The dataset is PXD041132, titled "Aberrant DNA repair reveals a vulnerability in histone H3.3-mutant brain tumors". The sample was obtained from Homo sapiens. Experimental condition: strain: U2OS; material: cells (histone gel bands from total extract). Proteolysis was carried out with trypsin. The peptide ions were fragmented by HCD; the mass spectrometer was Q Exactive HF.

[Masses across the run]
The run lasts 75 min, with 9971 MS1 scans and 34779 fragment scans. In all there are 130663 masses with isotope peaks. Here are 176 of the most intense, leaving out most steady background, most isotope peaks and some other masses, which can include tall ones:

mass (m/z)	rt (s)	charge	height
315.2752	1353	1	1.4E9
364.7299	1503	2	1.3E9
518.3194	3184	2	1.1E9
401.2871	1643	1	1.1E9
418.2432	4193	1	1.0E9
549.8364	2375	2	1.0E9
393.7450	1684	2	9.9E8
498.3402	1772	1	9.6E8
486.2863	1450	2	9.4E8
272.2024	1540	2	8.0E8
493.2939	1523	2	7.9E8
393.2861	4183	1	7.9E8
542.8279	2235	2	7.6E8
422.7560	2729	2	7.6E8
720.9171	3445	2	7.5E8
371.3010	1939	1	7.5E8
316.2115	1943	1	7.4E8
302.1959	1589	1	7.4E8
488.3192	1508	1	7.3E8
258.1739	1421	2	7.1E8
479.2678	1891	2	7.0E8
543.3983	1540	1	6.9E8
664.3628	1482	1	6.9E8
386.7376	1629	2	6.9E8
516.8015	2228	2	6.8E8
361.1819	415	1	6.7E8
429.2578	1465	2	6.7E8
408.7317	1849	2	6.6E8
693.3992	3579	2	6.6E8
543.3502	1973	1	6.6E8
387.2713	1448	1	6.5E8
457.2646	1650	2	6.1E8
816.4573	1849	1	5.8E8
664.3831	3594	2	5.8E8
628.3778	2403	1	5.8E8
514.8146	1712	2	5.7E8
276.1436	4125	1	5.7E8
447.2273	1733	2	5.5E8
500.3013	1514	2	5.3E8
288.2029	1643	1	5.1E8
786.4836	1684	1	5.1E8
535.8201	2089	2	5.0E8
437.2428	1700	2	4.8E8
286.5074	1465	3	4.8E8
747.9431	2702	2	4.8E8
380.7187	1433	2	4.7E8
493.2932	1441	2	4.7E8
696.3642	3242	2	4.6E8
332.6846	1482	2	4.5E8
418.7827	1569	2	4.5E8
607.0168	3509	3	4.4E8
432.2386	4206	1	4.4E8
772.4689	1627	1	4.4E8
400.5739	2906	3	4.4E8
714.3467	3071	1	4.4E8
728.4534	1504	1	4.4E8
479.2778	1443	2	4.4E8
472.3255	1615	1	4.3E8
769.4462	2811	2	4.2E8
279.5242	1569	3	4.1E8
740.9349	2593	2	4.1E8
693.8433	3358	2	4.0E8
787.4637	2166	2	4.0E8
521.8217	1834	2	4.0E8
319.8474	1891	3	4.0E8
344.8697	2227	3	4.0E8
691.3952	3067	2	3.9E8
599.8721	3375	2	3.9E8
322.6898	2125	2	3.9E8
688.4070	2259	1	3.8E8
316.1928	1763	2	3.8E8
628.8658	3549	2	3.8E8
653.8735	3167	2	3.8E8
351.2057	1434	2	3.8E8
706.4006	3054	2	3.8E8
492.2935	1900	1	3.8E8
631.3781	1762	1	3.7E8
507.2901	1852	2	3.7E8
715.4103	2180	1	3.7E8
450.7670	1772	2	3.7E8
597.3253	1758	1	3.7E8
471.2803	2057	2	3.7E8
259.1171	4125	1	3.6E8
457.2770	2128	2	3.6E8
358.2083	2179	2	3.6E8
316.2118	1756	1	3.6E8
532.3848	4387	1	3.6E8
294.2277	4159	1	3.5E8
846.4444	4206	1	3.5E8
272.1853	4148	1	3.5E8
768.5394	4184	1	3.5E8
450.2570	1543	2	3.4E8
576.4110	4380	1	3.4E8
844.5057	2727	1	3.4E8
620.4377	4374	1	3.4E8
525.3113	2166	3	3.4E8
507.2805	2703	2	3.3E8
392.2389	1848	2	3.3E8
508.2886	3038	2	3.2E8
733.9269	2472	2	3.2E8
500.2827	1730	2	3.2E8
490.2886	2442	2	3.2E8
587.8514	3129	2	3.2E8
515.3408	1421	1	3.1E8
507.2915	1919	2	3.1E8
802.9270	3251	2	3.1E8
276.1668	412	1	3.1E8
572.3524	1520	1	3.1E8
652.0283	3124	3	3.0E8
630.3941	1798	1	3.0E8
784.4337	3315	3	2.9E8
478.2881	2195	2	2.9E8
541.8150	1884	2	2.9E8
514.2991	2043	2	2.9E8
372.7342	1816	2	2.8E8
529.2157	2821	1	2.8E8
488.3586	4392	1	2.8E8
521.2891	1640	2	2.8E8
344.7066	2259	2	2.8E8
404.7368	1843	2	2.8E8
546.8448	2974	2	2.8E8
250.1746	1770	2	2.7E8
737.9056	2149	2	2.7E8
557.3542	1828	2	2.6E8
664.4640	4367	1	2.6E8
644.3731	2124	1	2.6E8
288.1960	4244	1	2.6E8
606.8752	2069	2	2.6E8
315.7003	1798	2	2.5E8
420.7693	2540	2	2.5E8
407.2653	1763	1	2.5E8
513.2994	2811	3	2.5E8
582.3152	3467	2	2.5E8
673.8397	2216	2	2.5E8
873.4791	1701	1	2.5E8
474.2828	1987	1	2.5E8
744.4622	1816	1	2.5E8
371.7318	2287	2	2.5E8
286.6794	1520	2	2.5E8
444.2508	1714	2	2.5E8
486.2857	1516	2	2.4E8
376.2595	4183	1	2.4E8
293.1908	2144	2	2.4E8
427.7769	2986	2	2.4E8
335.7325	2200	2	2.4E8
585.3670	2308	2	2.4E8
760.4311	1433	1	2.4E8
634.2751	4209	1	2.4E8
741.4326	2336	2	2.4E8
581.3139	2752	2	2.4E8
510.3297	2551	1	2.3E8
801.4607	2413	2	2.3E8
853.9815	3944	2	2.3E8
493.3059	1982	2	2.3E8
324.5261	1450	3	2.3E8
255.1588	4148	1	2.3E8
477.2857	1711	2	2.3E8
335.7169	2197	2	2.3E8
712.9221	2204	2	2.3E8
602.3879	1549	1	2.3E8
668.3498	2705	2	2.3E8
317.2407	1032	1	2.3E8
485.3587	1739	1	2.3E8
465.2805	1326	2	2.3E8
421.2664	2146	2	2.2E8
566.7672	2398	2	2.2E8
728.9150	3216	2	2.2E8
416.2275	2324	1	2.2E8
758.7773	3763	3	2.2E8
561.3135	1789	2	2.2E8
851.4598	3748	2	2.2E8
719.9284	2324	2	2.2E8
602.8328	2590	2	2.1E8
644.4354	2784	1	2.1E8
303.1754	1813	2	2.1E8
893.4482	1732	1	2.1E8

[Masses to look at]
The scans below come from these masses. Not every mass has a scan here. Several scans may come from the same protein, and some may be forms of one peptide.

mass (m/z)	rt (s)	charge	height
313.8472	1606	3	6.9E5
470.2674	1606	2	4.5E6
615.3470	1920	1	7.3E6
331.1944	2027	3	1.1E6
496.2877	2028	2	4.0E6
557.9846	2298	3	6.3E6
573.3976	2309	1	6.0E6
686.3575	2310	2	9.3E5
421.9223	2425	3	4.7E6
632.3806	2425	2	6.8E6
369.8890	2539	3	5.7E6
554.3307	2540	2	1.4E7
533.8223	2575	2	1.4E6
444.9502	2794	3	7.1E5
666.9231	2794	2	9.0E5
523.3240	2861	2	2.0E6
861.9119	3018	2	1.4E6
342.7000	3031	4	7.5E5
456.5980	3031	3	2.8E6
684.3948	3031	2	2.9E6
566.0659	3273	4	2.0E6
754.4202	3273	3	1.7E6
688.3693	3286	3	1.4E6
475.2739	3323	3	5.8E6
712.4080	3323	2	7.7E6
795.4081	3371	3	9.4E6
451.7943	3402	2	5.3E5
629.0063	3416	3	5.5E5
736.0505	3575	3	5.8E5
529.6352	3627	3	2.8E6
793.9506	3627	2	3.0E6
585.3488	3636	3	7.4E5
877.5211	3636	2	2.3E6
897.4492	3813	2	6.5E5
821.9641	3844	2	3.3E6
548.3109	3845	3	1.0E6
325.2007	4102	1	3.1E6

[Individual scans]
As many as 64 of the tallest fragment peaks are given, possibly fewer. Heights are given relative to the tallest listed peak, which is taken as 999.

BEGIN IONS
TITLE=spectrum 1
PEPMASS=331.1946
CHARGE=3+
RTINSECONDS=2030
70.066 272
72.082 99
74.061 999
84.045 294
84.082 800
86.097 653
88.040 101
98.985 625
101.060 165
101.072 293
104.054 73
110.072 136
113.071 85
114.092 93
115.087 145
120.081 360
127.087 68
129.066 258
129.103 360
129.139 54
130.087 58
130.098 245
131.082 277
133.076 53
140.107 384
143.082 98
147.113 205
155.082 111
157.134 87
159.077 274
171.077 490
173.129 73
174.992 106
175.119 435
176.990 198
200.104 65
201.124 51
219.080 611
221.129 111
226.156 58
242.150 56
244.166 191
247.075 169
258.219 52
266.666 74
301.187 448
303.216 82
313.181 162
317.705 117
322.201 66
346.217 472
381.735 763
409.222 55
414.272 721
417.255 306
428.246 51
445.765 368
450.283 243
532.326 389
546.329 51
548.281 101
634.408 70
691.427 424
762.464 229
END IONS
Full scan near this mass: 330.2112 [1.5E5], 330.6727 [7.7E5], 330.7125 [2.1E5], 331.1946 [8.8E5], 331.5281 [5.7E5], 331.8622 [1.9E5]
Peak annotations: 175.119 -> y1, 303.216 -> y2, 450.283 -> y3, 634.408 -> y4, 317.705 -> y4++, 691.427 -> y5, 346.217 -> y5++, 762.464 -> y6, 381.735 -> y6++, 417.255 -> y7++, 445.765 -> y8++, 159.077 -> b2, 74.061 -> a1, 131.082 -> a2, 200.104 -> internal GAA, 84.082 -> imm K-NH3, 120.081 -> imm F
Sequence: TGAAGK[Propionyl]FKR - good
Source protein: Flap endonuclease 1 (FEN1, P39748)

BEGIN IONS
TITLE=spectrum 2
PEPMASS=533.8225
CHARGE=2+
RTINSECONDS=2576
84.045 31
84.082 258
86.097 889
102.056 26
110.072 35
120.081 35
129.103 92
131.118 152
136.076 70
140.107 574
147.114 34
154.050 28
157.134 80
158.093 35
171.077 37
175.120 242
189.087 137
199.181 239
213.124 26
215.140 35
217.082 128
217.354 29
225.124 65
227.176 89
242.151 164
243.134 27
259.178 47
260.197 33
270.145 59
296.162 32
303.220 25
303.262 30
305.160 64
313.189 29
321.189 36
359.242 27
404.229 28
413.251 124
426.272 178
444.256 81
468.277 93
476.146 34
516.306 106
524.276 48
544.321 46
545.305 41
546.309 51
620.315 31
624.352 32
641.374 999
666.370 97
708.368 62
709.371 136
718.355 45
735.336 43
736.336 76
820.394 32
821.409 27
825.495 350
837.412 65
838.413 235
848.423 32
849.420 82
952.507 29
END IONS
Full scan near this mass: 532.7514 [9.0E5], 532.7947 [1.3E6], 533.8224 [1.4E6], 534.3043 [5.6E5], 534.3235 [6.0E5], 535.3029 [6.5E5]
Peak annotations: 175.120 -> y1, 359.242 -> y3, 544.321 -> y5, 641.374 -> y6, 321.189 -> y6++, 825.495 -> y7, 413.251 -> y7++, 242.151 -> b2, 426.272 -> b3, 158.093 -> y1-NH3, 624.352 -> y6-NH3, 225.124 -> b2-NH3, 313.189 -> internal QK[Propionyl], 84.045 -> imm Q-NH3, 86.097 -> imm L/I
Sequence: LQK[Propionyl]PNAAIR - good
Source protein: Hsc70-interacting protein (ST13, P50502) (or a close relative)

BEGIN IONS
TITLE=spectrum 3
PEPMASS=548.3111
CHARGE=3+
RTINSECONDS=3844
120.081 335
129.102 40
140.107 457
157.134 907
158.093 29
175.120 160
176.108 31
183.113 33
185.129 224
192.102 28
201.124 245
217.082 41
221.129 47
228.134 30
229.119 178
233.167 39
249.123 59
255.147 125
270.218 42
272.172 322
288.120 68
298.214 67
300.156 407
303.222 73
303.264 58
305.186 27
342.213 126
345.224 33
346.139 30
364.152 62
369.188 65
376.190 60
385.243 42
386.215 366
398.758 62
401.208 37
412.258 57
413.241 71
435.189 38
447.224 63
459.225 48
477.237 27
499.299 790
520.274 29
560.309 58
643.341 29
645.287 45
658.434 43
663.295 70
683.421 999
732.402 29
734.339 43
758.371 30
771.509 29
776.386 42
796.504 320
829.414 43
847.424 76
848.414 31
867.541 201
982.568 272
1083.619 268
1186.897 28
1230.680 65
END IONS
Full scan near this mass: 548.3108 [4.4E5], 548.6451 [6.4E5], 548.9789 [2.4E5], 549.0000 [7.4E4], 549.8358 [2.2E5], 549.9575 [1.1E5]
Peak annotations: 175.120 -> y1, 272.172 -> y2, 386.215 -> y3, 499.299 -> y4, 683.421 -> y5, 342.213 -> y5++, 796.504 -> y6, 398.758 -> y6++, 867.541 -> y7, 982.568 -> y8, 1083.619 -> y9, 1230.680 -> y10, 185.129 -> b2, 300.156 -> b3, 413.241 -> b4, 560.309 -> b5, 776.386 -> b7, 847.424 -> b8, 158.093 -> y1-NH3, 255.147 -> y2-NH3, 369.188 -> y3-NH3, 643.341 -> b6-H2O, 758.371 -> b7-H2O, 829.414 -> b8-H2O, 157.134 -> a2, 385.243 -> a4, 201.124 -> internal ID-CO, 217.082 -> internal TD, 221.129 -> internal FT-CO, 228.134 -> internal LN, 229.119 -> internal ID, 249.123 -> internal FT, 270.218 -> internal IK[Propionyl]-CO, 288.120 -> internal TDA, 298.214 -> internal IK[Propionyl], 346.139 -> internal FTD-H2O, 364.152 -> internal FTD, 376.190 -> internal DLF, 412.258 -> internal K[Propionyl]LN, 435.189 -> internal FTDA, 477.237 -> internal DLFT, 120.081 -> imm F
Sequence: AIDLFTDAIK[Propionyl]LNPR - good
Source protein: Hsc70-interacting protein (ST13, P50502) (or a close relative)

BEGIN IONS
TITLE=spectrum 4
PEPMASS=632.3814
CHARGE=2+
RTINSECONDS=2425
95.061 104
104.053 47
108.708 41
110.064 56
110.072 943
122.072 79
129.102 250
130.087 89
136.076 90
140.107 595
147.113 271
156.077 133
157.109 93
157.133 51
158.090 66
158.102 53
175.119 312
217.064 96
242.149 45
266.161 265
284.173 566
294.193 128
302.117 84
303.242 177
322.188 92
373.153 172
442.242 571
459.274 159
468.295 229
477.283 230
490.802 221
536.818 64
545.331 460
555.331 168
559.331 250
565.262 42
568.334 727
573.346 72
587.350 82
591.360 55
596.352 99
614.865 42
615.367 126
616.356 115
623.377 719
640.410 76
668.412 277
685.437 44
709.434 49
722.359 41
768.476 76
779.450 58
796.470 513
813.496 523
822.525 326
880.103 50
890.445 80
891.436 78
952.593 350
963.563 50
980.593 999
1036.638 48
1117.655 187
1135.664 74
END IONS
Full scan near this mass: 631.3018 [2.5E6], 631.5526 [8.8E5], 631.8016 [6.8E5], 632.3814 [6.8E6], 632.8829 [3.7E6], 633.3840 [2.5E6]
Peak annotations: 147.113 -> y1, 284.173 -> y2, 468.295 -> y3, 596.352 -> y4, 709.434 -> y5, 822.525 -> y6, 442.242 -> b4, 555.331 -> b5, 668.412 -> b6, 796.470 -> b7, 980.593 -> b8, 490.802 -> b8++, 1117.655 -> b9, 559.331 -> b9++, 129.102 -> y1-H2O, 130.087 -> y1-NH3, 266.161 -> y2-H2O, 545.331 -> y9-H2O++, 779.450 -> b7-NH3, 963.563 -> b8-NH3, 768.476 -> a7, 952.593 -> a8, 623.377 -> p-H2O++, 242.149 -> internal IQ, 294.193 -> internal K[Propionyl]H-CO, 322.188 -> internal K[Propionyl]H, 110.072 -> imm H
Sequence: RAVDLIQK[Propionyl]HK - good
Source protein: Flap endonuclease 1 (FEN1, P39748)

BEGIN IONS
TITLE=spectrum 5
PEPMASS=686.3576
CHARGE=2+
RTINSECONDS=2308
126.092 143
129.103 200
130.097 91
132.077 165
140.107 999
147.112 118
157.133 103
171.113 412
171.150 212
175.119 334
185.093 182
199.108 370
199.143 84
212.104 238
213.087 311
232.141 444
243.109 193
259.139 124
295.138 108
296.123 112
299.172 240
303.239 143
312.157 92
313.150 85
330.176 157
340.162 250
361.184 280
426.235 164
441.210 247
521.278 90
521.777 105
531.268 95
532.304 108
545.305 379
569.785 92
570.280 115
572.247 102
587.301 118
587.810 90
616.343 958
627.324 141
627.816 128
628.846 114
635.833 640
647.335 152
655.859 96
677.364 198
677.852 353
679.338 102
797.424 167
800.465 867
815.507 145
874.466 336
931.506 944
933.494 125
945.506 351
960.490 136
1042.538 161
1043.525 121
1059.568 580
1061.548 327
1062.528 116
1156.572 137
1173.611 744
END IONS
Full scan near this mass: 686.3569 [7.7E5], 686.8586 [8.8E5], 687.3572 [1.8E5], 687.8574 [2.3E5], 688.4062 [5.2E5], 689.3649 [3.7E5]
Peak annotations: 175.119 -> y1, 232.141 -> y2, 361.184 -> y3, 545.305 -> y4, 616.343 -> y5, 800.465 -> y6, 931.506 -> y7, 1059.568 -> y8, 1173.611 -> y9, 587.301 -> y9++, 635.833 -> y10++, 199.108 -> b2, 313.150 -> b3, 441.210 -> b4, 572.247 -> b5, 1042.538 -> y8-NH3, 521.278 -> y8-H2O++, 521.777 -> y8-NH3++, 1156.572 -> y9-NH3, 627.324 -> y10-NH3++, 295.138 -> b3-H2O, 296.123 -> b3-NH3, 171.113 -> a2, 212.104 -> internal PN, 243.109 -> internal NQ, 340.162 -> internal PNQ
Sequence: TPNQMK[Propionyl]AK[Propionyl]EGR - good
Source protein: Serine/arginine-rich splicing factor 10 (SRSF10, O75494)

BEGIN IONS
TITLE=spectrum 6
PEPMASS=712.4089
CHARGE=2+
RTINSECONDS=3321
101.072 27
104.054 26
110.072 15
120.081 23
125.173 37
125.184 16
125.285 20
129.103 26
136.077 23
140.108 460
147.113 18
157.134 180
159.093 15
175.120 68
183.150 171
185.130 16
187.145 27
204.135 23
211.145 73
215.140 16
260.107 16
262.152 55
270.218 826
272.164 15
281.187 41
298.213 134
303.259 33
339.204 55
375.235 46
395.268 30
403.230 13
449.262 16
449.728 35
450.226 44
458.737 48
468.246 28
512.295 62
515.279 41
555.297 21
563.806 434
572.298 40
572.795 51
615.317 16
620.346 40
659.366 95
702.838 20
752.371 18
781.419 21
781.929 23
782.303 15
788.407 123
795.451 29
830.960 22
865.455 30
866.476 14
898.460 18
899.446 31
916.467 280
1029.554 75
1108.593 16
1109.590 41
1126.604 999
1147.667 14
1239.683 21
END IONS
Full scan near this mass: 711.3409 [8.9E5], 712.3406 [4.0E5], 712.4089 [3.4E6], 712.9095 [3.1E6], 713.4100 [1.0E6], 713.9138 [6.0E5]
Peak annotations: 175.120 -> y1, 262.152 -> y2, 375.235 -> y3, 512.295 -> y4, 659.366 -> y5, 788.407 -> y6, 916.467 -> y7, 458.737 -> y7++, 1029.554 -> y8, 515.279 -> y8++, 1126.604 -> y9, 563.806 -> y9++, 1239.683 -> y10, 620.346 -> y10++, 298.213 -> b2, 395.268 -> b3, 898.460 -> y7-H2O, 899.446 -> y7-NH3, 449.728 -> y7-H2O++, 450.226 -> y7-NH3++, 1108.593 -> y9-H2O, 555.297 -> y9-NH3++, 281.187 -> b2-NH3, 157.134 -> a1, 270.218 -> a2, 183.150 -> internal LP-CO, 211.145 -> internal LP, 339.204 -> internal PIQ, 468.246 -> internal PIQE, 615.317 -> internal PIQEF, 752.371 -> internal PIQEFH, 101.072 -> imm Q, 110.072 -> imm H, 120.081 -> imm F
Sequence: K[Propionyl]LPIQEFHLSR - good
Source protein: Flap endonuclease 1 (FEN1, P39748)

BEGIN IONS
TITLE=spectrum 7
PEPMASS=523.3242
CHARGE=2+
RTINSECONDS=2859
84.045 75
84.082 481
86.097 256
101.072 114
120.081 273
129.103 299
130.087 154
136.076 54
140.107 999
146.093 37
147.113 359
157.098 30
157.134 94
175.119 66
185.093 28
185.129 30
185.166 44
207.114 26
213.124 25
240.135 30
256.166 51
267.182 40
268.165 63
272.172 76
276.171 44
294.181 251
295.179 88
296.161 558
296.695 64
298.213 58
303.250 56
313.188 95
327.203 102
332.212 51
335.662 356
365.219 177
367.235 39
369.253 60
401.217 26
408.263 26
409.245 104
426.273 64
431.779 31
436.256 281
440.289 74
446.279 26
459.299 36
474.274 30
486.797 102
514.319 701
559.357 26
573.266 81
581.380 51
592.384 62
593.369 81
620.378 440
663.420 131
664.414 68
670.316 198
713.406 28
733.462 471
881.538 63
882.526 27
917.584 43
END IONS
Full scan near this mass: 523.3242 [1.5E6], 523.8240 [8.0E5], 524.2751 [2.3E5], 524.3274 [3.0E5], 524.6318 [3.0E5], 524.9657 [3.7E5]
Peak annotations: 147.113 -> y1, 294.181 -> y2, 365.219 -> y3, 436.256 -> y4, 620.378 -> y5, 733.462 -> y6, 367.235 -> y6++, 917.584 -> y7, 459.299 -> y7++, 313.188 -> b2, 426.273 -> b3, 129.103 -> y1-H2O, 130.087 -> y1-NH3, 276.171 -> y2-H2O, 295.179 -> b2-H2O, 296.161 -> b2-NH3, 408.263 -> b3-H2O, 409.245 -> b3-NH3, 592.384 -> b4-H2O, 593.369 -> b4-NH3, 296.695 -> b4-H2O++, 663.420 -> b5-H2O, 332.212 -> b5-H2O++, 101.072 -> a1, 514.319 -> p-H2O++, 256.166 -> internal K[Propionyl]A, 298.213 -> internal K[Propionyl]I, 327.203 -> internal K[Propionyl]AA, 369.253 -> internal IK[Propionyl]A, 440.289 -> internal IK[Propionyl]AA, 474.274 -> internal K[Propionyl]AAF, 84.045 -> imm Q-NH3, 84.082 -> imm K-NH3, 86.097 -> imm L/I, 120.081 -> imm F
Sequence: QK[Propionyl]IK[Propionyl]AAFK - good
Source protein: Annexin A7 (ANXA7, P20073)

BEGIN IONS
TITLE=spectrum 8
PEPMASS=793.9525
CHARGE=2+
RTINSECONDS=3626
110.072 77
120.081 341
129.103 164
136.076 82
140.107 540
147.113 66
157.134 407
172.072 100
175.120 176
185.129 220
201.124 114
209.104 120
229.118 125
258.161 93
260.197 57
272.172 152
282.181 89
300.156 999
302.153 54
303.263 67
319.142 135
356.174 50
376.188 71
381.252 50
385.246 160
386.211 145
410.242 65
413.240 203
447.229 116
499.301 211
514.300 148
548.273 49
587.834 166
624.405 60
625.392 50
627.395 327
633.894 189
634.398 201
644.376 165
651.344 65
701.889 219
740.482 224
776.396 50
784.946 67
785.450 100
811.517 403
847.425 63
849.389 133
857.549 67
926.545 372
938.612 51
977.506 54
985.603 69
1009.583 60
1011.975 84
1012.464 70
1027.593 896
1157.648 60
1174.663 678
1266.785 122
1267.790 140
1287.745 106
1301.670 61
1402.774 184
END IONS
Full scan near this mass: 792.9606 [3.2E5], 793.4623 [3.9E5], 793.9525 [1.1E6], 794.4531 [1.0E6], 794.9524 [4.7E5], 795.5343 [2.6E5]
Against scan 3, this peptide measures about 56.02 Da lighter. The peaks in common include scan 3's b2, b3, b4, b8, y1, y2, y3 and y4. Shifted by that mass: scan 3's y5 to 627.395, y6 to 740.482, y7 to 811.517, y8 to 926.545, y9 to 1027.593.
Peak annotations: 175.120 -> y1, 272.172 -> y2, 386.211 -> y3, 499.301 -> y4, 627.395 -> y5, 740.482 -> y6, 811.517 -> y7, 926.545 -> y8, 1027.593 -> y9, 514.300 -> y9++, 1174.663 -> y10, 587.834 -> y10++, 1287.745 -> y11, 644.376 -> y11++, 1402.774 -> y12, 701.889 -> y12++, 185.129 -> b2, 300.156 -> b3, 413.240 -> b4, 847.425 -> b8, 1009.583 -> y9-H2O, 157.134 -> a2, 385.246 -> a4, 784.946 -> p-H2O++, 201.124 -> internal ID-CO, 229.118 -> internal ID, 376.188 -> internal DLF, 120.081 -> imm F, 785.450 -> p-H2O++ isotope
Sequence: AIDLFTDAIKLNPR - firm
Source protein: Hsc70-interacting protein (ST13, P50502) (or a close relative)

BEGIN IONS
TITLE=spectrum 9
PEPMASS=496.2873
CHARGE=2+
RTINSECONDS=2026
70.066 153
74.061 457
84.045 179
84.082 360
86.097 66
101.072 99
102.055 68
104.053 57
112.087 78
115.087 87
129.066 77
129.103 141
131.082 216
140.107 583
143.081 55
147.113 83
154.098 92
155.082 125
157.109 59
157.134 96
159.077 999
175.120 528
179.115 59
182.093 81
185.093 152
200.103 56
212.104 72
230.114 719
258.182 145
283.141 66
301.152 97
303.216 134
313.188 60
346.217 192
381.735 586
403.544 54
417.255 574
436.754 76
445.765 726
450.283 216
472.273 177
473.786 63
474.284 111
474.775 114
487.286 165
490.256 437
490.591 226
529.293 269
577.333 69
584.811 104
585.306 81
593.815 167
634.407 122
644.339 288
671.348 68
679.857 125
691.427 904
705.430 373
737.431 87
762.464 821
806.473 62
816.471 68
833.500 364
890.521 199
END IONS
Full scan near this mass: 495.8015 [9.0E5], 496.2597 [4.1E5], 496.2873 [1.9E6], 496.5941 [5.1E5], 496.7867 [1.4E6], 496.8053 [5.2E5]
The same neutral mass as scan 1, at another charge and at about the same time. Recurring here: that scan's y3, y4, y5, y5++, y6, y6++, y7++ and y8++.
Peak annotations: 175.120 -> y1, 303.216 -> y2, 450.283 -> y3, 634.407 -> y4, 691.427 -> y5, 346.217 -> y5++, 762.464 -> y6, 381.735 -> y6++, 833.500 -> y7, 417.255 -> y7++, 890.521 -> y8, 445.765 -> y8++, 159.077 -> b2, 230.114 -> b3, 301.152 -> b4, 157.109 -> y1-H2O, 816.471 -> y7-NH3, 212.104 -> b3-H2O, 283.141 -> b4-H2O, 671.348 -> b7-H2O, 74.061 -> a1, 131.082 -> a2, 487.286 -> p-H2O++, 101.072 -> internal GA-CO, 115.087 -> internal AA-CO, 129.066 -> internal GA, 143.081 -> internal AA, 200.103 -> internal GAA, 313.188 -> internal AGK[Propionyl], 84.082 -> imm K-NH3, 112.087 -> imm R-NH3
Sequence: TGAAGK[Propionyl]FKR - good
Source protein: Flap endonuclease 1 (FEN1, P39748)

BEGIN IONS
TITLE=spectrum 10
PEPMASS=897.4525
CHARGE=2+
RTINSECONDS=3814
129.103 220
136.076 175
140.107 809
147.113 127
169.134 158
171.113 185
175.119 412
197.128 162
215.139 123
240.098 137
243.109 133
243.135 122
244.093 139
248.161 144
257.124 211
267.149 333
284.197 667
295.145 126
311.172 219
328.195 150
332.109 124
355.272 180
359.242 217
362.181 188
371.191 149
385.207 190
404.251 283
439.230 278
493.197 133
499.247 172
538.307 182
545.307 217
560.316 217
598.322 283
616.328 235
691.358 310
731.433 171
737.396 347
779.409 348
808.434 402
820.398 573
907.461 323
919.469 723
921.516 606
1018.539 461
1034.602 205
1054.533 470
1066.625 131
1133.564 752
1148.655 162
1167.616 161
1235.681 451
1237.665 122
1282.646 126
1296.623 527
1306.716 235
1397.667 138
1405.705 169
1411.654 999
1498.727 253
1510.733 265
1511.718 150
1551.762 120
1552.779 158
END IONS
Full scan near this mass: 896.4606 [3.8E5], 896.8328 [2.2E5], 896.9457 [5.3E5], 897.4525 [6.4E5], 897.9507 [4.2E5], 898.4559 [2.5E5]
Peak annotations: 175.119 -> y1, 359.242 -> y3, 560.316 -> y5, 691.358 -> y6, 820.398 -> y7, 919.469 -> y8, 1018.539 -> y9, 1133.564 -> y10, 1296.623 -> y11, 1411.654 -> y12, 1510.733 -> y13, 171.113 -> b2, 284.197 -> b3, 385.207 -> internal GLVD, 493.197 -> internal VDYD, 136.076 -> imm Y
Sequence: LGLVDYDVVEMSNLAR - good
Source protein: Adenylyltransferase and sulfurtransferase MOCS3 (MOCS3, O95396)

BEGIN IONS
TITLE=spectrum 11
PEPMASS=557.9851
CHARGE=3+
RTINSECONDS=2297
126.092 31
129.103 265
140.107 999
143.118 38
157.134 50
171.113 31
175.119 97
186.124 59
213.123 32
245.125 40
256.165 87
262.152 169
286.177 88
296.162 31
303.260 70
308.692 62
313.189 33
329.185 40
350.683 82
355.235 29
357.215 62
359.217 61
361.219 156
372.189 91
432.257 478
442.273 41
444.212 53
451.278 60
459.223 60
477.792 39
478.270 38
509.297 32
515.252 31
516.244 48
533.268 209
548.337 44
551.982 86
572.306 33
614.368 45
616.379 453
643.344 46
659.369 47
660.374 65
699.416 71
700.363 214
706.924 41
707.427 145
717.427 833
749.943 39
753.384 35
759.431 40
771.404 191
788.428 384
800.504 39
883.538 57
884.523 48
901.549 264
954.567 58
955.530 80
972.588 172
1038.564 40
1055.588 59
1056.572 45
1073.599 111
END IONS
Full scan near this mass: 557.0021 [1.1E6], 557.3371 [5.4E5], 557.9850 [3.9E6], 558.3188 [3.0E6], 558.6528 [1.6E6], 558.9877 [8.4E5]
Peak annotations: none made
Sequence: no peptide assigned

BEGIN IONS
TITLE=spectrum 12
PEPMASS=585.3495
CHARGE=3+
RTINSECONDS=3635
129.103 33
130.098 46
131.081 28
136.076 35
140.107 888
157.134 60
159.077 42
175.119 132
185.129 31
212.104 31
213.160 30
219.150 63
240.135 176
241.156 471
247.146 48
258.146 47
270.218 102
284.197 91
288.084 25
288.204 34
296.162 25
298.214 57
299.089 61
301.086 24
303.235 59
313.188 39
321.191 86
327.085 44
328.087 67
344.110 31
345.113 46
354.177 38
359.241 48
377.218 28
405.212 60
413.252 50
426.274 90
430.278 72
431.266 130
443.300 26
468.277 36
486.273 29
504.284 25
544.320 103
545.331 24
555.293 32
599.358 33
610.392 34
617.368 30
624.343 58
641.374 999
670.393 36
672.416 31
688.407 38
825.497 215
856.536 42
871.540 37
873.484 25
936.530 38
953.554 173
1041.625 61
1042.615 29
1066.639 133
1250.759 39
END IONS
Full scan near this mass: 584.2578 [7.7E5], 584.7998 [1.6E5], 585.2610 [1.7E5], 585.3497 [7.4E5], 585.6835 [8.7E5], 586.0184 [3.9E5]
Against scan 2, this peptide measures about 687.40 Da heavier. The peaks in common include scan 2's y1, y3, y5, y6, y6++, y7 and y7++.
Peak annotations: 175.119 -> y1, 288.204 -> y2, 359.241 -> y3, 430.278 -> y4, 544.320 -> y5, 641.374 -> y6, 321.191 -> y6++, 825.497 -> y7, 413.252 -> y7++, 953.554 -> y8, 1066.639 -> y9, 1250.759 -> y10, 159.077 -> b2, 258.146 -> b3, 405.212 -> b4, 504.284 -> b5, 688.407 -> b6, 624.343 -> y6-NH3, 936.530 -> y8-NH3, 617.368 -> y10-NH3++, 240.135 -> b3-H2O, 486.273 -> b5-H2O, 670.393 -> b6-H2O, 131.081 -> a2, 377.218 -> a4, 157.134 -> internal AI-CO, 185.129 -> internal AI, 212.104 -> internal PN, 219.150 -> internal VF-CO, 247.146 -> internal VF, 270.218 -> internal K[Propionyl]L-CO, 284.197 -> internal VK[Propionyl], 298.214 -> internal K[Propionyl]L, 313.188 -> internal QK[Propionyl], 354.177 -> internal PNAA, 426.274 -> internal K[Propionyl]LQ, 431.266 -> internal FVK[Propionyl], 610.392 -> internal K[Propionyl]LQK[Propionyl]
Sequence: ASVFVK[Propionyl]LQK[Propionyl]PNAAIR - good
Source protein: Hsc70-interacting protein (ST13, P50502) (or a close relative)

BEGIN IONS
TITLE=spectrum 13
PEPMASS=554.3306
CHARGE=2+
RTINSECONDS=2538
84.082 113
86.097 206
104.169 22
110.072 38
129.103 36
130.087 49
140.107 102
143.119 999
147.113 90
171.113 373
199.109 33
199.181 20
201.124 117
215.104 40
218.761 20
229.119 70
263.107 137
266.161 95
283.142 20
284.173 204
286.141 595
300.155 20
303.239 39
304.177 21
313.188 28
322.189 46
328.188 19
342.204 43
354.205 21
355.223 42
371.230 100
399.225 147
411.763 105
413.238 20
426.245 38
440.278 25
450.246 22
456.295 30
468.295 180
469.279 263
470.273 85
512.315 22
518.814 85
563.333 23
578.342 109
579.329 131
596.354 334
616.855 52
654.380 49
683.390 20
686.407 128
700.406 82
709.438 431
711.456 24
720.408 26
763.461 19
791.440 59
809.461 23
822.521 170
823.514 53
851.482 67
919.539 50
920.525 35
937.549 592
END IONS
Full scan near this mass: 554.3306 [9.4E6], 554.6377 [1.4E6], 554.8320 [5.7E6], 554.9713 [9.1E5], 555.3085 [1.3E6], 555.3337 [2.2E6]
Relative to scan 4, this peptide measures about 156.10 Da lighter. Recurring here: scan 4's y1, y2, y3, y4, y5 and y6. Shifted by that mass: that scan's b4 to 286.141 (b3 here), b5 to 399.225 (b4 here), b6 to 512.315 (b5 here).
Peak annotations: 147.113 -> y1, 284.173 -> y2, 468.295 -> y3, 596.354 -> y4, 709.438 -> y5, 355.223 -> y5++, 822.521 -> y6, 411.763 -> y6++, 937.549 -> y7, 469.279 -> y7++, 518.814 -> y8++, 171.113 -> b2, 286.141 -> b3, 399.225 -> b4, 512.315 -> b5, 129.103 -> y1-H2O, 130.087 -> y1-NH3, 266.161 -> y2-H2O, 578.342 -> y4-H2O, 579.329 -> y4-NH3, 919.539 -> y7-H2O, 920.525 -> y7-NH3, 143.119 -> a2, 371.230 -> a4, 201.124 -> internal DL-CO, 215.104 -> internal VD, 229.119 -> internal DL, 313.188 -> internal QK[Propionyl], 322.189 -> internal K[Propionyl]H, 328.188 -> internal VDL, 342.204 -> internal DLI, 450.246 -> internal QK[Propionyl]H, 563.333 -> internal IQK[Propionyl]H, 84.082 -> imm K-NH3, 86.097 -> imm L/I, 110.072 -> imm H
Sequence: AVDLIQK[Propionyl]HK - good
Source protein: Flap endonuclease 1 (FEN1, P39748)

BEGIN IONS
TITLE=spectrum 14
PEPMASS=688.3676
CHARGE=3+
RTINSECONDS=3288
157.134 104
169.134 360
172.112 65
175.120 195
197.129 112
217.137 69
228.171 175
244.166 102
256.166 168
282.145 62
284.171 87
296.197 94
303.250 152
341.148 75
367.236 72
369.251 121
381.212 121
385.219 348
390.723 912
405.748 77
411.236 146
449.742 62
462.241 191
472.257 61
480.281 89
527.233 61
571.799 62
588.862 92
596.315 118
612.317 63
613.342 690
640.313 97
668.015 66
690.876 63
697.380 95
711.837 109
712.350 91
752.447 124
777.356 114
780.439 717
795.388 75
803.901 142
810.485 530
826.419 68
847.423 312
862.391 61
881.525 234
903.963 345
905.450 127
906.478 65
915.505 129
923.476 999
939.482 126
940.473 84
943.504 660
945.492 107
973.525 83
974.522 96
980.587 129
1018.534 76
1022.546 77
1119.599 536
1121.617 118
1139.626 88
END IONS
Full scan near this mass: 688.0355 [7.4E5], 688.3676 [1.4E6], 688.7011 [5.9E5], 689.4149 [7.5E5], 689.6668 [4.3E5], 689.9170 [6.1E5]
Peak annotations: 284.171 -> y2, 697.380 -> y5, 826.419 -> y6, 923.476 -> y7, 462.241 -> y7++, 1022.546 -> y8, 1119.599 -> y9, 385.219 -> b3, 596.315 -> b5, 780.439 -> b6, 390.723 -> b6++, 943.504 -> b7, 472.257 -> b7++, 1139.626 -> b9, 1121.617 -> b9-H2O, 752.447 -> a6, 915.505 -> a7, 169.134 -> internal PV-CO, 197.129 -> internal PV, 341.148 -> internal PEN, 640.313 -> internal PENWL
Sequence: RLDPNK[Propionyl]YPVPENWLHK isolated at M+1 - good
Source protein: Flap endonuclease 1 (FEN1, P39748)

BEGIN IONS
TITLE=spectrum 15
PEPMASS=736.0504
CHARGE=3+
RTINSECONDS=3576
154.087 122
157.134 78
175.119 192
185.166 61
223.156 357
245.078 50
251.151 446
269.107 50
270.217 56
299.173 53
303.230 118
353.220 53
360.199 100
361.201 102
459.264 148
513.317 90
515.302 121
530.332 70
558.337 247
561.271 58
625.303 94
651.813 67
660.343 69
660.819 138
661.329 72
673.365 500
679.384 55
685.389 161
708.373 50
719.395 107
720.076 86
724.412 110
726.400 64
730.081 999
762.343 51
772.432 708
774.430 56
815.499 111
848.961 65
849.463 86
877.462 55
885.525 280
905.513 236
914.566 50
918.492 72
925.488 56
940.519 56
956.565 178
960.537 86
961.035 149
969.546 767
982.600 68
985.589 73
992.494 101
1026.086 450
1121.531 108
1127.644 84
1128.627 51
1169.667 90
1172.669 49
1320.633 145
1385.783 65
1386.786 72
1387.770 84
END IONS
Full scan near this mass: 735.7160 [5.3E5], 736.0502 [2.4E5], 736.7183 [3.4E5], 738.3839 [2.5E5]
Peak annotations: 175.119 -> y1, 360.199 -> y3, 459.264 -> y4, 558.337 -> y5, 673.365 -> y6, 772.432 -> y7, 885.525 -> y8, 956.565 -> y9, 515.302 -> b4, 719.395 -> b6, 877.462 -> b8, 992.494 -> b9, 1121.531 -> b10, 561.271 -> b10++, 625.303 -> b11++, 1320.633 -> b12, 660.819 -> b12++, 651.813 -> b12-H2O++, 849.463 -> a8
Sequence: KAMK[Propionyl]GFGTDEQAIVDVVANR isolated at M+1 - tentative / K[Propionyl]AMKGFGTDEQAIVDVVANR isolated at M+1 - speculative
Localization is not certain.
Source protein: Annexin A7 (ANXA7, P20073), if the peptide is right

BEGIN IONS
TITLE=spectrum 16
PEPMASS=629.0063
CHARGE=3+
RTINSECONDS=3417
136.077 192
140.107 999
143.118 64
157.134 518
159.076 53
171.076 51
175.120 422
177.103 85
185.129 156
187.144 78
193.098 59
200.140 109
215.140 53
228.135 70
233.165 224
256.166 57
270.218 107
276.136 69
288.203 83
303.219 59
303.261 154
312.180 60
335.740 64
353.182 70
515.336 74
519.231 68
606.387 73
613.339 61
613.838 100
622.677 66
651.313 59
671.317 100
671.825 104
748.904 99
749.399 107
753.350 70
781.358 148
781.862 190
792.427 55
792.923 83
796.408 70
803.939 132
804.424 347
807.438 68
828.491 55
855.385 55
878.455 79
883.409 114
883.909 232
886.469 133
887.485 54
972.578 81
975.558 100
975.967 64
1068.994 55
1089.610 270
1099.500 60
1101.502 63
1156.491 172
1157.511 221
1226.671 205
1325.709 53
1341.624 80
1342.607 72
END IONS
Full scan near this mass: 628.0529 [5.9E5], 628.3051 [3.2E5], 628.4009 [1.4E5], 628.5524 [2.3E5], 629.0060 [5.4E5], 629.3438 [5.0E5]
Peak annotations: 175.120 -> y1, 288.203 -> y2, 515.336 -> y4, 828.491 -> y6, 975.558 -> y7, 1089.610 -> y8, 1226.671 -> y9, 613.838 -> y9++, 1325.709 -> y10, 748.904 -> y12++, 886.469 -> y14++, 796.408 -> b7, 803.939 -> y13-H2O++, 804.424 -> y13-NH3++, 233.165 -> a2, 749.399 -> y12++ isotope
Sequence: IFQGNVHNFEK[Propionyl]NLLR - good
Source protein: U5 small nuclear ribonucleoprotein 40 kDa protein (SNRNP40, Q96DI7)

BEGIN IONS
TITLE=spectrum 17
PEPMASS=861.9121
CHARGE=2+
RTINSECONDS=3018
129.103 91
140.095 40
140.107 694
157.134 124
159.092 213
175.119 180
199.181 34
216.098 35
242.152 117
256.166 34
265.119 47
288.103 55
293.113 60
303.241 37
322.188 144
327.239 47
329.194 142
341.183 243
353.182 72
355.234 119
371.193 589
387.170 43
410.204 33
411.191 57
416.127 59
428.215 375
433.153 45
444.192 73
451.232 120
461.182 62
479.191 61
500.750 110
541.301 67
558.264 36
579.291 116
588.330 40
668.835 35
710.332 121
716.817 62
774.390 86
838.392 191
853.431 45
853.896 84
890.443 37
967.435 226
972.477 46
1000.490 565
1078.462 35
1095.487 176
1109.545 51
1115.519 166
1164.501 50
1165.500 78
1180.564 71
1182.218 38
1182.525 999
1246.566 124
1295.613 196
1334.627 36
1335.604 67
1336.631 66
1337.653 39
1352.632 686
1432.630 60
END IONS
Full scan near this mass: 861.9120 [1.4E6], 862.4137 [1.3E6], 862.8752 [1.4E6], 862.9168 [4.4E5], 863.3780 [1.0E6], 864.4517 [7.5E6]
Peak annotations: 175.119 -> y1, 322.188 -> y2, 451.232 -> y3, 579.291 -> y4, 710.332 -> y5, 838.392 -> y6, 967.435 -> y7, 1095.487 -> y8, 1182.525 -> y9, 1295.613 -> y10, 1352.632 -> y11, 371.193 -> b3, 428.215 -> b4, 541.301 -> b5, 1078.462 -> y8-NH3, 1165.500 -> y9-NH3, 1334.627 -> y11-H2O, 1335.604 -> y11-NH3, 353.182 -> b3-H2O, 410.204 -> b4-H2O, 411.191 -> b4-NH3, 216.098 -> internal SQ, 242.152 -> internal K[Propionyl]G, 256.166 -> internal AK[Propionyl], 355.234 -> internal K[Propionyl]GI
Sequence: DAK[Propionyl]GISQEQMQEFR - good
Source protein: Alpha-actinin-4 (ACTN4, O43707)

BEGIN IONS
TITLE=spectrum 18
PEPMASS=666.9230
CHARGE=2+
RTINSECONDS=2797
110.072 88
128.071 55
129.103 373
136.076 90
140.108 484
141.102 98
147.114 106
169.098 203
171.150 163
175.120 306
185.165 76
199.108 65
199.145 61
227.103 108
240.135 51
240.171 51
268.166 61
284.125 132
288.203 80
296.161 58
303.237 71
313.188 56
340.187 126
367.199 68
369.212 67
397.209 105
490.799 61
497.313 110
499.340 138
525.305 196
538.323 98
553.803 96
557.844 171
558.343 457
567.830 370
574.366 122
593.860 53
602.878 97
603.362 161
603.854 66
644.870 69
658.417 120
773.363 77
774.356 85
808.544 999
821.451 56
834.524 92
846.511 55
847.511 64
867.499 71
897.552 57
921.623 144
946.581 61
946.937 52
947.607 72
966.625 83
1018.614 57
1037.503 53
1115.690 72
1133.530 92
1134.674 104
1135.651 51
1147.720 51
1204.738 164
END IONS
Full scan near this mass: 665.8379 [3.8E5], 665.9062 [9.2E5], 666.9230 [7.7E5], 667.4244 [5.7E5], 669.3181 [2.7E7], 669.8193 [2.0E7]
Peak annotations: 175.120 -> y1, 499.340 -> y4, 808.544 -> y7, 921.623 -> y8, 1147.720 -> y10, 574.366 -> y10++, 1204.738 -> y11, 602.878 -> y11++, 525.305 -> b5, 834.524 -> b8, 593.860 -> y11-H2O++, 169.098 -> b2-NH3, 497.313 -> a5, 658.417 -> p-NH3++, 284.125 -> internal GPE, 340.187 -> internal PEL, 397.209 -> internal GPEL
Sequence: KGPELPLVPVKR - firm
Source protein: U5 small nuclear ribonucleoprotein 40 kDa protein (SNRNP40, Q96DI7)

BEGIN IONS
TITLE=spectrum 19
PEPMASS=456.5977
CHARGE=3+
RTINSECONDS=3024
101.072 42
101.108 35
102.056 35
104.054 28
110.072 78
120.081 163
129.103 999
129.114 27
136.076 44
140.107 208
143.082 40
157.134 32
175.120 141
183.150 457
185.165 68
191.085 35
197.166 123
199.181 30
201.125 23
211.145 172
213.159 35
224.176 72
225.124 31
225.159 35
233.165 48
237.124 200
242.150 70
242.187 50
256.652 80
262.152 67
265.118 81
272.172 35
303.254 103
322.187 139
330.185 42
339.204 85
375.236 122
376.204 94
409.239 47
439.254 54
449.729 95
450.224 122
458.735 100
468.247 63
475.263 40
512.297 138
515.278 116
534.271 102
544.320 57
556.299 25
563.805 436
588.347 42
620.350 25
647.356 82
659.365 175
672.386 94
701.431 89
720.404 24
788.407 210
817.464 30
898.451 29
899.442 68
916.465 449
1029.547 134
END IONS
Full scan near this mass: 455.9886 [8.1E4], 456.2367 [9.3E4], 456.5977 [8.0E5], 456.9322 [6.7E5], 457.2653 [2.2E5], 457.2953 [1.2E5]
Against scan 6, this peptide measures about 56.03 Da lighter. Recurring here: that scan's y5, y6, y7, y7++, y8, y8++, y9++ and y10++. Moved by the same mass: scan 6's b2 to 242.187.
Peak annotations: 175.120 -> y1, 262.152 -> y2, 375.236 -> y3, 512.297 -> y4, 256.652 -> y4++, 659.365 -> y5, 330.185 -> y5++, 788.407 -> y6, 916.465 -> y7, 458.735 -> y7++, 1029.547 -> y8, 515.278 -> y8++, 563.805 -> y9++, 376.204 -> y9+++, 620.350 -> y10++, 242.187 -> b2, 898.451 -> y7-H2O, 899.442 -> y7-NH3, 449.729 -> y7-H2O++, 450.224 -> y7-NH3++, 224.176 -> b2-H2O, 225.159 -> b2-NH3, 101.108 -> a1, 183.150 -> internal LP-CO, 201.125 -> internal LS, 211.145 -> internal LP, 242.150 -> internal IQ, 339.204 -> internal PIQ, 468.247 -> internal PIQE, 101.072 -> imm Q, 102.056 -> imm E, 110.072 -> imm H, 120.081 -> imm F, 129.114 -> imm R
Sequence: KLPIQEFHLSR - firm
Source protein: Flap endonuclease 1 (FEN1, P39748)

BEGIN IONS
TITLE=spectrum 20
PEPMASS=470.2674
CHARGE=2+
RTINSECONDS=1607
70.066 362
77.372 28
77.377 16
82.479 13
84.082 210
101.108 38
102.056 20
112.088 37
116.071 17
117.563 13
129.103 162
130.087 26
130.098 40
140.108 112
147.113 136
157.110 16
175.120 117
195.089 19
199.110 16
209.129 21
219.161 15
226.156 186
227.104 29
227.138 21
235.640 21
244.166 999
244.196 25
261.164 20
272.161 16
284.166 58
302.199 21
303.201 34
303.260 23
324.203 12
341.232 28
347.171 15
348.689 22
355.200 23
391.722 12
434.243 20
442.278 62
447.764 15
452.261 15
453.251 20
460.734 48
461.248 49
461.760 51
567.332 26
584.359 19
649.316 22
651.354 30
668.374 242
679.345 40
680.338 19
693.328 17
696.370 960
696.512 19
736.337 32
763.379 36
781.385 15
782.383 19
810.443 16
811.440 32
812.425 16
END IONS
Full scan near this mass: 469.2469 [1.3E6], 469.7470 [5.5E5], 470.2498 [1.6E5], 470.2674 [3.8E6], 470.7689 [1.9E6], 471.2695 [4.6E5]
Peak annotations: 147.113 -> y1, 244.166 -> y2, 341.232 -> b2, 567.332 -> b4, 284.166 -> b4++, 696.370 -> b5, 348.689 -> b5++, 129.103 -> y1-H2O, 130.087 -> y1-NH3, 226.156 -> y2-H2O, 227.138 -> y2-NH3, 355.200 -> y3-H2O, 324.203 -> b2-NH3, 452.261 -> b3-H2O, 453.251 -> b3-NH3, 679.345 -> b5-NH3, 442.278 -> a3, 668.374 -> a5, 461.760 -> p-NH3++, 199.110 -> internal EP-CO, 227.104 -> internal EP, 70.066 -> imm P, 84.082 -> imm K-NH3, 101.108 -> imm K, 102.056 -> imm E, 112.088 -> imm R-NH3
Sequence: RK[Propionyl]EPEPK - good
Source protein: Flap endonuclease 1 (FEN1, P39748)

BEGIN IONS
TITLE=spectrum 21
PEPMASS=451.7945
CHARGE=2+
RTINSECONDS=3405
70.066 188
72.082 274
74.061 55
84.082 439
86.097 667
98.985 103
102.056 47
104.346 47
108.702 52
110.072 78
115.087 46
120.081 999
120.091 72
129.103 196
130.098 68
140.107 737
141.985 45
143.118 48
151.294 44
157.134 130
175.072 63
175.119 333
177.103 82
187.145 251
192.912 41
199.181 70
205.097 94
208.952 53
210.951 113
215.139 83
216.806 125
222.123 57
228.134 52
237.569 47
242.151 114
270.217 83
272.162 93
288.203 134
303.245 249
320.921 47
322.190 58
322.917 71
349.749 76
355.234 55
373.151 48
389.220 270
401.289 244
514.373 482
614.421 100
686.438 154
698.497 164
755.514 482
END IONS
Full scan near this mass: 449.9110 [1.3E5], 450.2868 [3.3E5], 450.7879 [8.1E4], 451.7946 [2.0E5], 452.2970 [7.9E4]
Peak annotations: 175.119 -> y1, 288.203 -> y2, 401.289 -> y3, 514.373 -> y4, 698.497 -> y5, 349.749 -> y5++, 755.514 -> y6, 205.097 -> b2, 389.220 -> b3, 177.103 -> a2, 242.151 -> internal GK[Propionyl], 355.234 -> internal GK[Propionyl]L, 86.097 -> imm L/I, 120.081 -> imm F
Sequence: FGK[Propionyl]LLLR - good
Source protein: COUP transcription factor 2 (NR2F2, P24468) (or a close relative)

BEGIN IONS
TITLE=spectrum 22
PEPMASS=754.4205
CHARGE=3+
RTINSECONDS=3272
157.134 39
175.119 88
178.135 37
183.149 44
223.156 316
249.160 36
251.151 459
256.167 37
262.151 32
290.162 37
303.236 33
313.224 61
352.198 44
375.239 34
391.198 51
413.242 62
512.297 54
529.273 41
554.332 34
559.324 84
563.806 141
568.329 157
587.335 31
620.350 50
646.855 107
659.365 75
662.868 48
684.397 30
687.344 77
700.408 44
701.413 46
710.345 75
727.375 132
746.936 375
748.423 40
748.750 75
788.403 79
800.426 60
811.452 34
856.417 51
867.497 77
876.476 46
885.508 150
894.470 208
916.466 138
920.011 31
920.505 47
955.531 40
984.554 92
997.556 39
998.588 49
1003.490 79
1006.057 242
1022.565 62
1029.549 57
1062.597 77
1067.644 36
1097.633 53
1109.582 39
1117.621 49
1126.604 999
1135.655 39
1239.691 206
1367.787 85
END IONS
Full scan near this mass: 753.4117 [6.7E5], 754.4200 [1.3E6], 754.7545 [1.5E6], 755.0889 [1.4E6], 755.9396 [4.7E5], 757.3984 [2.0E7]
Compared with scan 6, this peptide measures about 837.44 Da heavier. Shared peaks include scan 6's y5, y6, y7, y8, y9, y9++, y10 and y10++. Shifted by that mass: that scan's b2 to 1135.655 (b10 here).
Peak annotations: 175.119 -> y1, 262.151 -> y2, 375.239 -> y3, 512.297 -> y4, 659.365 -> y5, 788.403 -> y6, 916.466 -> y7, 1029.549 -> y8, 1126.604 -> y9, 563.806 -> y9++, 1239.691 -> y10, 620.350 -> y10++, 1367.787 -> y11, 684.397 -> y11++, 920.011 -> y15++, 955.531 -> y16++, 1006.057 -> y17++, 1062.597 -> y18++, 251.151 -> b2, 352.198 -> b3, 710.345 -> b7, 894.470 -> b8, 1022.565 -> b9, 1135.655 -> b10, 568.329 -> b10++, 1109.582 -> y9-NH3, 867.497 -> y14-H2O++, 559.324 -> b10-H2O++, 223.156 -> a2, 748.423 -> p-H2O+++, 748.750 -> p-NH3+++, 256.167 -> internal AK[Propionyl], 313.224 -> internal K[Propionyl]K, 920.505 -> y15++ isotope
Sequence: HLTASEAK[Propionyl]KLPIQEFHLSR - good
Source protein: Flap endonuclease 1 (FEN1, P39748)

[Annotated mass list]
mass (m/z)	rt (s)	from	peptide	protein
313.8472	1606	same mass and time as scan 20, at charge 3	RK[Propionyl]EPEPK	FEN1
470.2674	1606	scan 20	RK[Propionyl]EPEPK	FEN1
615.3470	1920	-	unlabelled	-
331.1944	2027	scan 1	TGAAGK[Propionyl]FKR	FEN1
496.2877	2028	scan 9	TGAAGK[Propionyl]FKR	FEN1
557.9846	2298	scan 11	unlabelled	-
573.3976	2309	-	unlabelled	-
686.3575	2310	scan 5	TPNQMK[Propionyl]AK[Propionyl]EGR	SRSF10
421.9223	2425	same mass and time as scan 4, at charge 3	RAVDLIQK[Propionyl]HK	FEN1
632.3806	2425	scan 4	RAVDLIQK[Propionyl]HK	FEN1
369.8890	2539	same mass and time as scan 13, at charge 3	AVDLIQK[Propionyl]HK	FEN1
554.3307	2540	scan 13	AVDLIQK[Propionyl]HK	FEN1
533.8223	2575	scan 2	LQK[Propionyl]PNAAIR	ST13 (or a close relative)
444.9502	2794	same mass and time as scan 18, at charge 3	KGPELPLVPVKR	SNRNP40
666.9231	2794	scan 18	KGPELPLVPVKR	SNRNP40
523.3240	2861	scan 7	QK[Propionyl]IK[Propionyl]AAFK	ANXA7
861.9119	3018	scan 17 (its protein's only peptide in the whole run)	DAK[Propionyl]GISQEQMQEFR	ACTN4 (rests on one peptide)
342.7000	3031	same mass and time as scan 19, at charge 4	KLPIQEFHLSR	FEN1
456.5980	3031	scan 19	KLPIQEFHLSR	FEN1
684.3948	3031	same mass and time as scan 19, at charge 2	KLPIQEFHLSR	FEN1
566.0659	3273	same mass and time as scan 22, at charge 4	HLTASEAK[Propionyl]KLPIQEFHLSR	FEN1
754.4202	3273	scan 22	HLTASEAK[Propionyl]KLPIQEFHLSR	FEN1
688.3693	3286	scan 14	RLDPNK[Propionyl]YPVPENWLHK isolated at M+1	FEN1
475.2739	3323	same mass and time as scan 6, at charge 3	K[Propionyl]LPIQEFHLSR	FEN1
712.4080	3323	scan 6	K[Propionyl]LPIQEFHLSR	FEN1
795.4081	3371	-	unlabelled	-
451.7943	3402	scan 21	FGK[Propionyl]LLLR	NR2F2 (or a close relative)
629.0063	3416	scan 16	IFQGNVHNFEK[Propionyl]NLLR	SNRNP40
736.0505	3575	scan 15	KAMK[Propionyl]GFGTDEQAIVDVVANR isolated at M+1 (uncertain)	ANXA7, if the peptide is right
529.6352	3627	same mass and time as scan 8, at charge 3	AIDLFTDAIKLNPR	ST13 (or a close relative)
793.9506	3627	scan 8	AIDLFTDAIKLNPR	ST13 (or a close relative)
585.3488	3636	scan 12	ASVFVK[Propionyl]LQK[Propionyl]PNAAIR	ST13 (or a close relative)
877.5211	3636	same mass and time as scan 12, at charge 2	ASVFVK[Propionyl]LQK[Propionyl]PNAAIR	ST13 (or a close relative)
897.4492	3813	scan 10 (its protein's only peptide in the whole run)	LGLVDYDVVEMSNLAR	MOCS3 (rests on one peptide)
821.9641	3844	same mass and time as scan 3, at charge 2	AIDLFTDAIK[Propionyl]LNPR	ST13 (or a close relative)
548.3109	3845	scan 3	AIDLFTDAIK[Propionyl]LNPR	ST13 (or a close relative)
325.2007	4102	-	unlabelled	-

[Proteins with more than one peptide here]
- Scans 1, 4, 6, 9, 13, 14, 19, 20 and 22: 7 peptides of Flap endonuclease 1 (FEN1, P39748). These scans cover residues 193-211, 245-254, 262-277, 355-361 and 370-378 of its 380 residues.
- Scans 2, 3, 8 and 12: 3 peptides of Hsc70-interacting protein (ST13, P50502). These scans cover residues 133-146 and 155-169 of its 369 residues. Each could also come from a close relative.
- Scans 16 and 18: 2 peptides of U5 small nuclear ribonucleoprotein 40 kDa protein (SNRNP40, Q96DI7). These scans cover residues 8-19 and 276-290 of its 357 residues.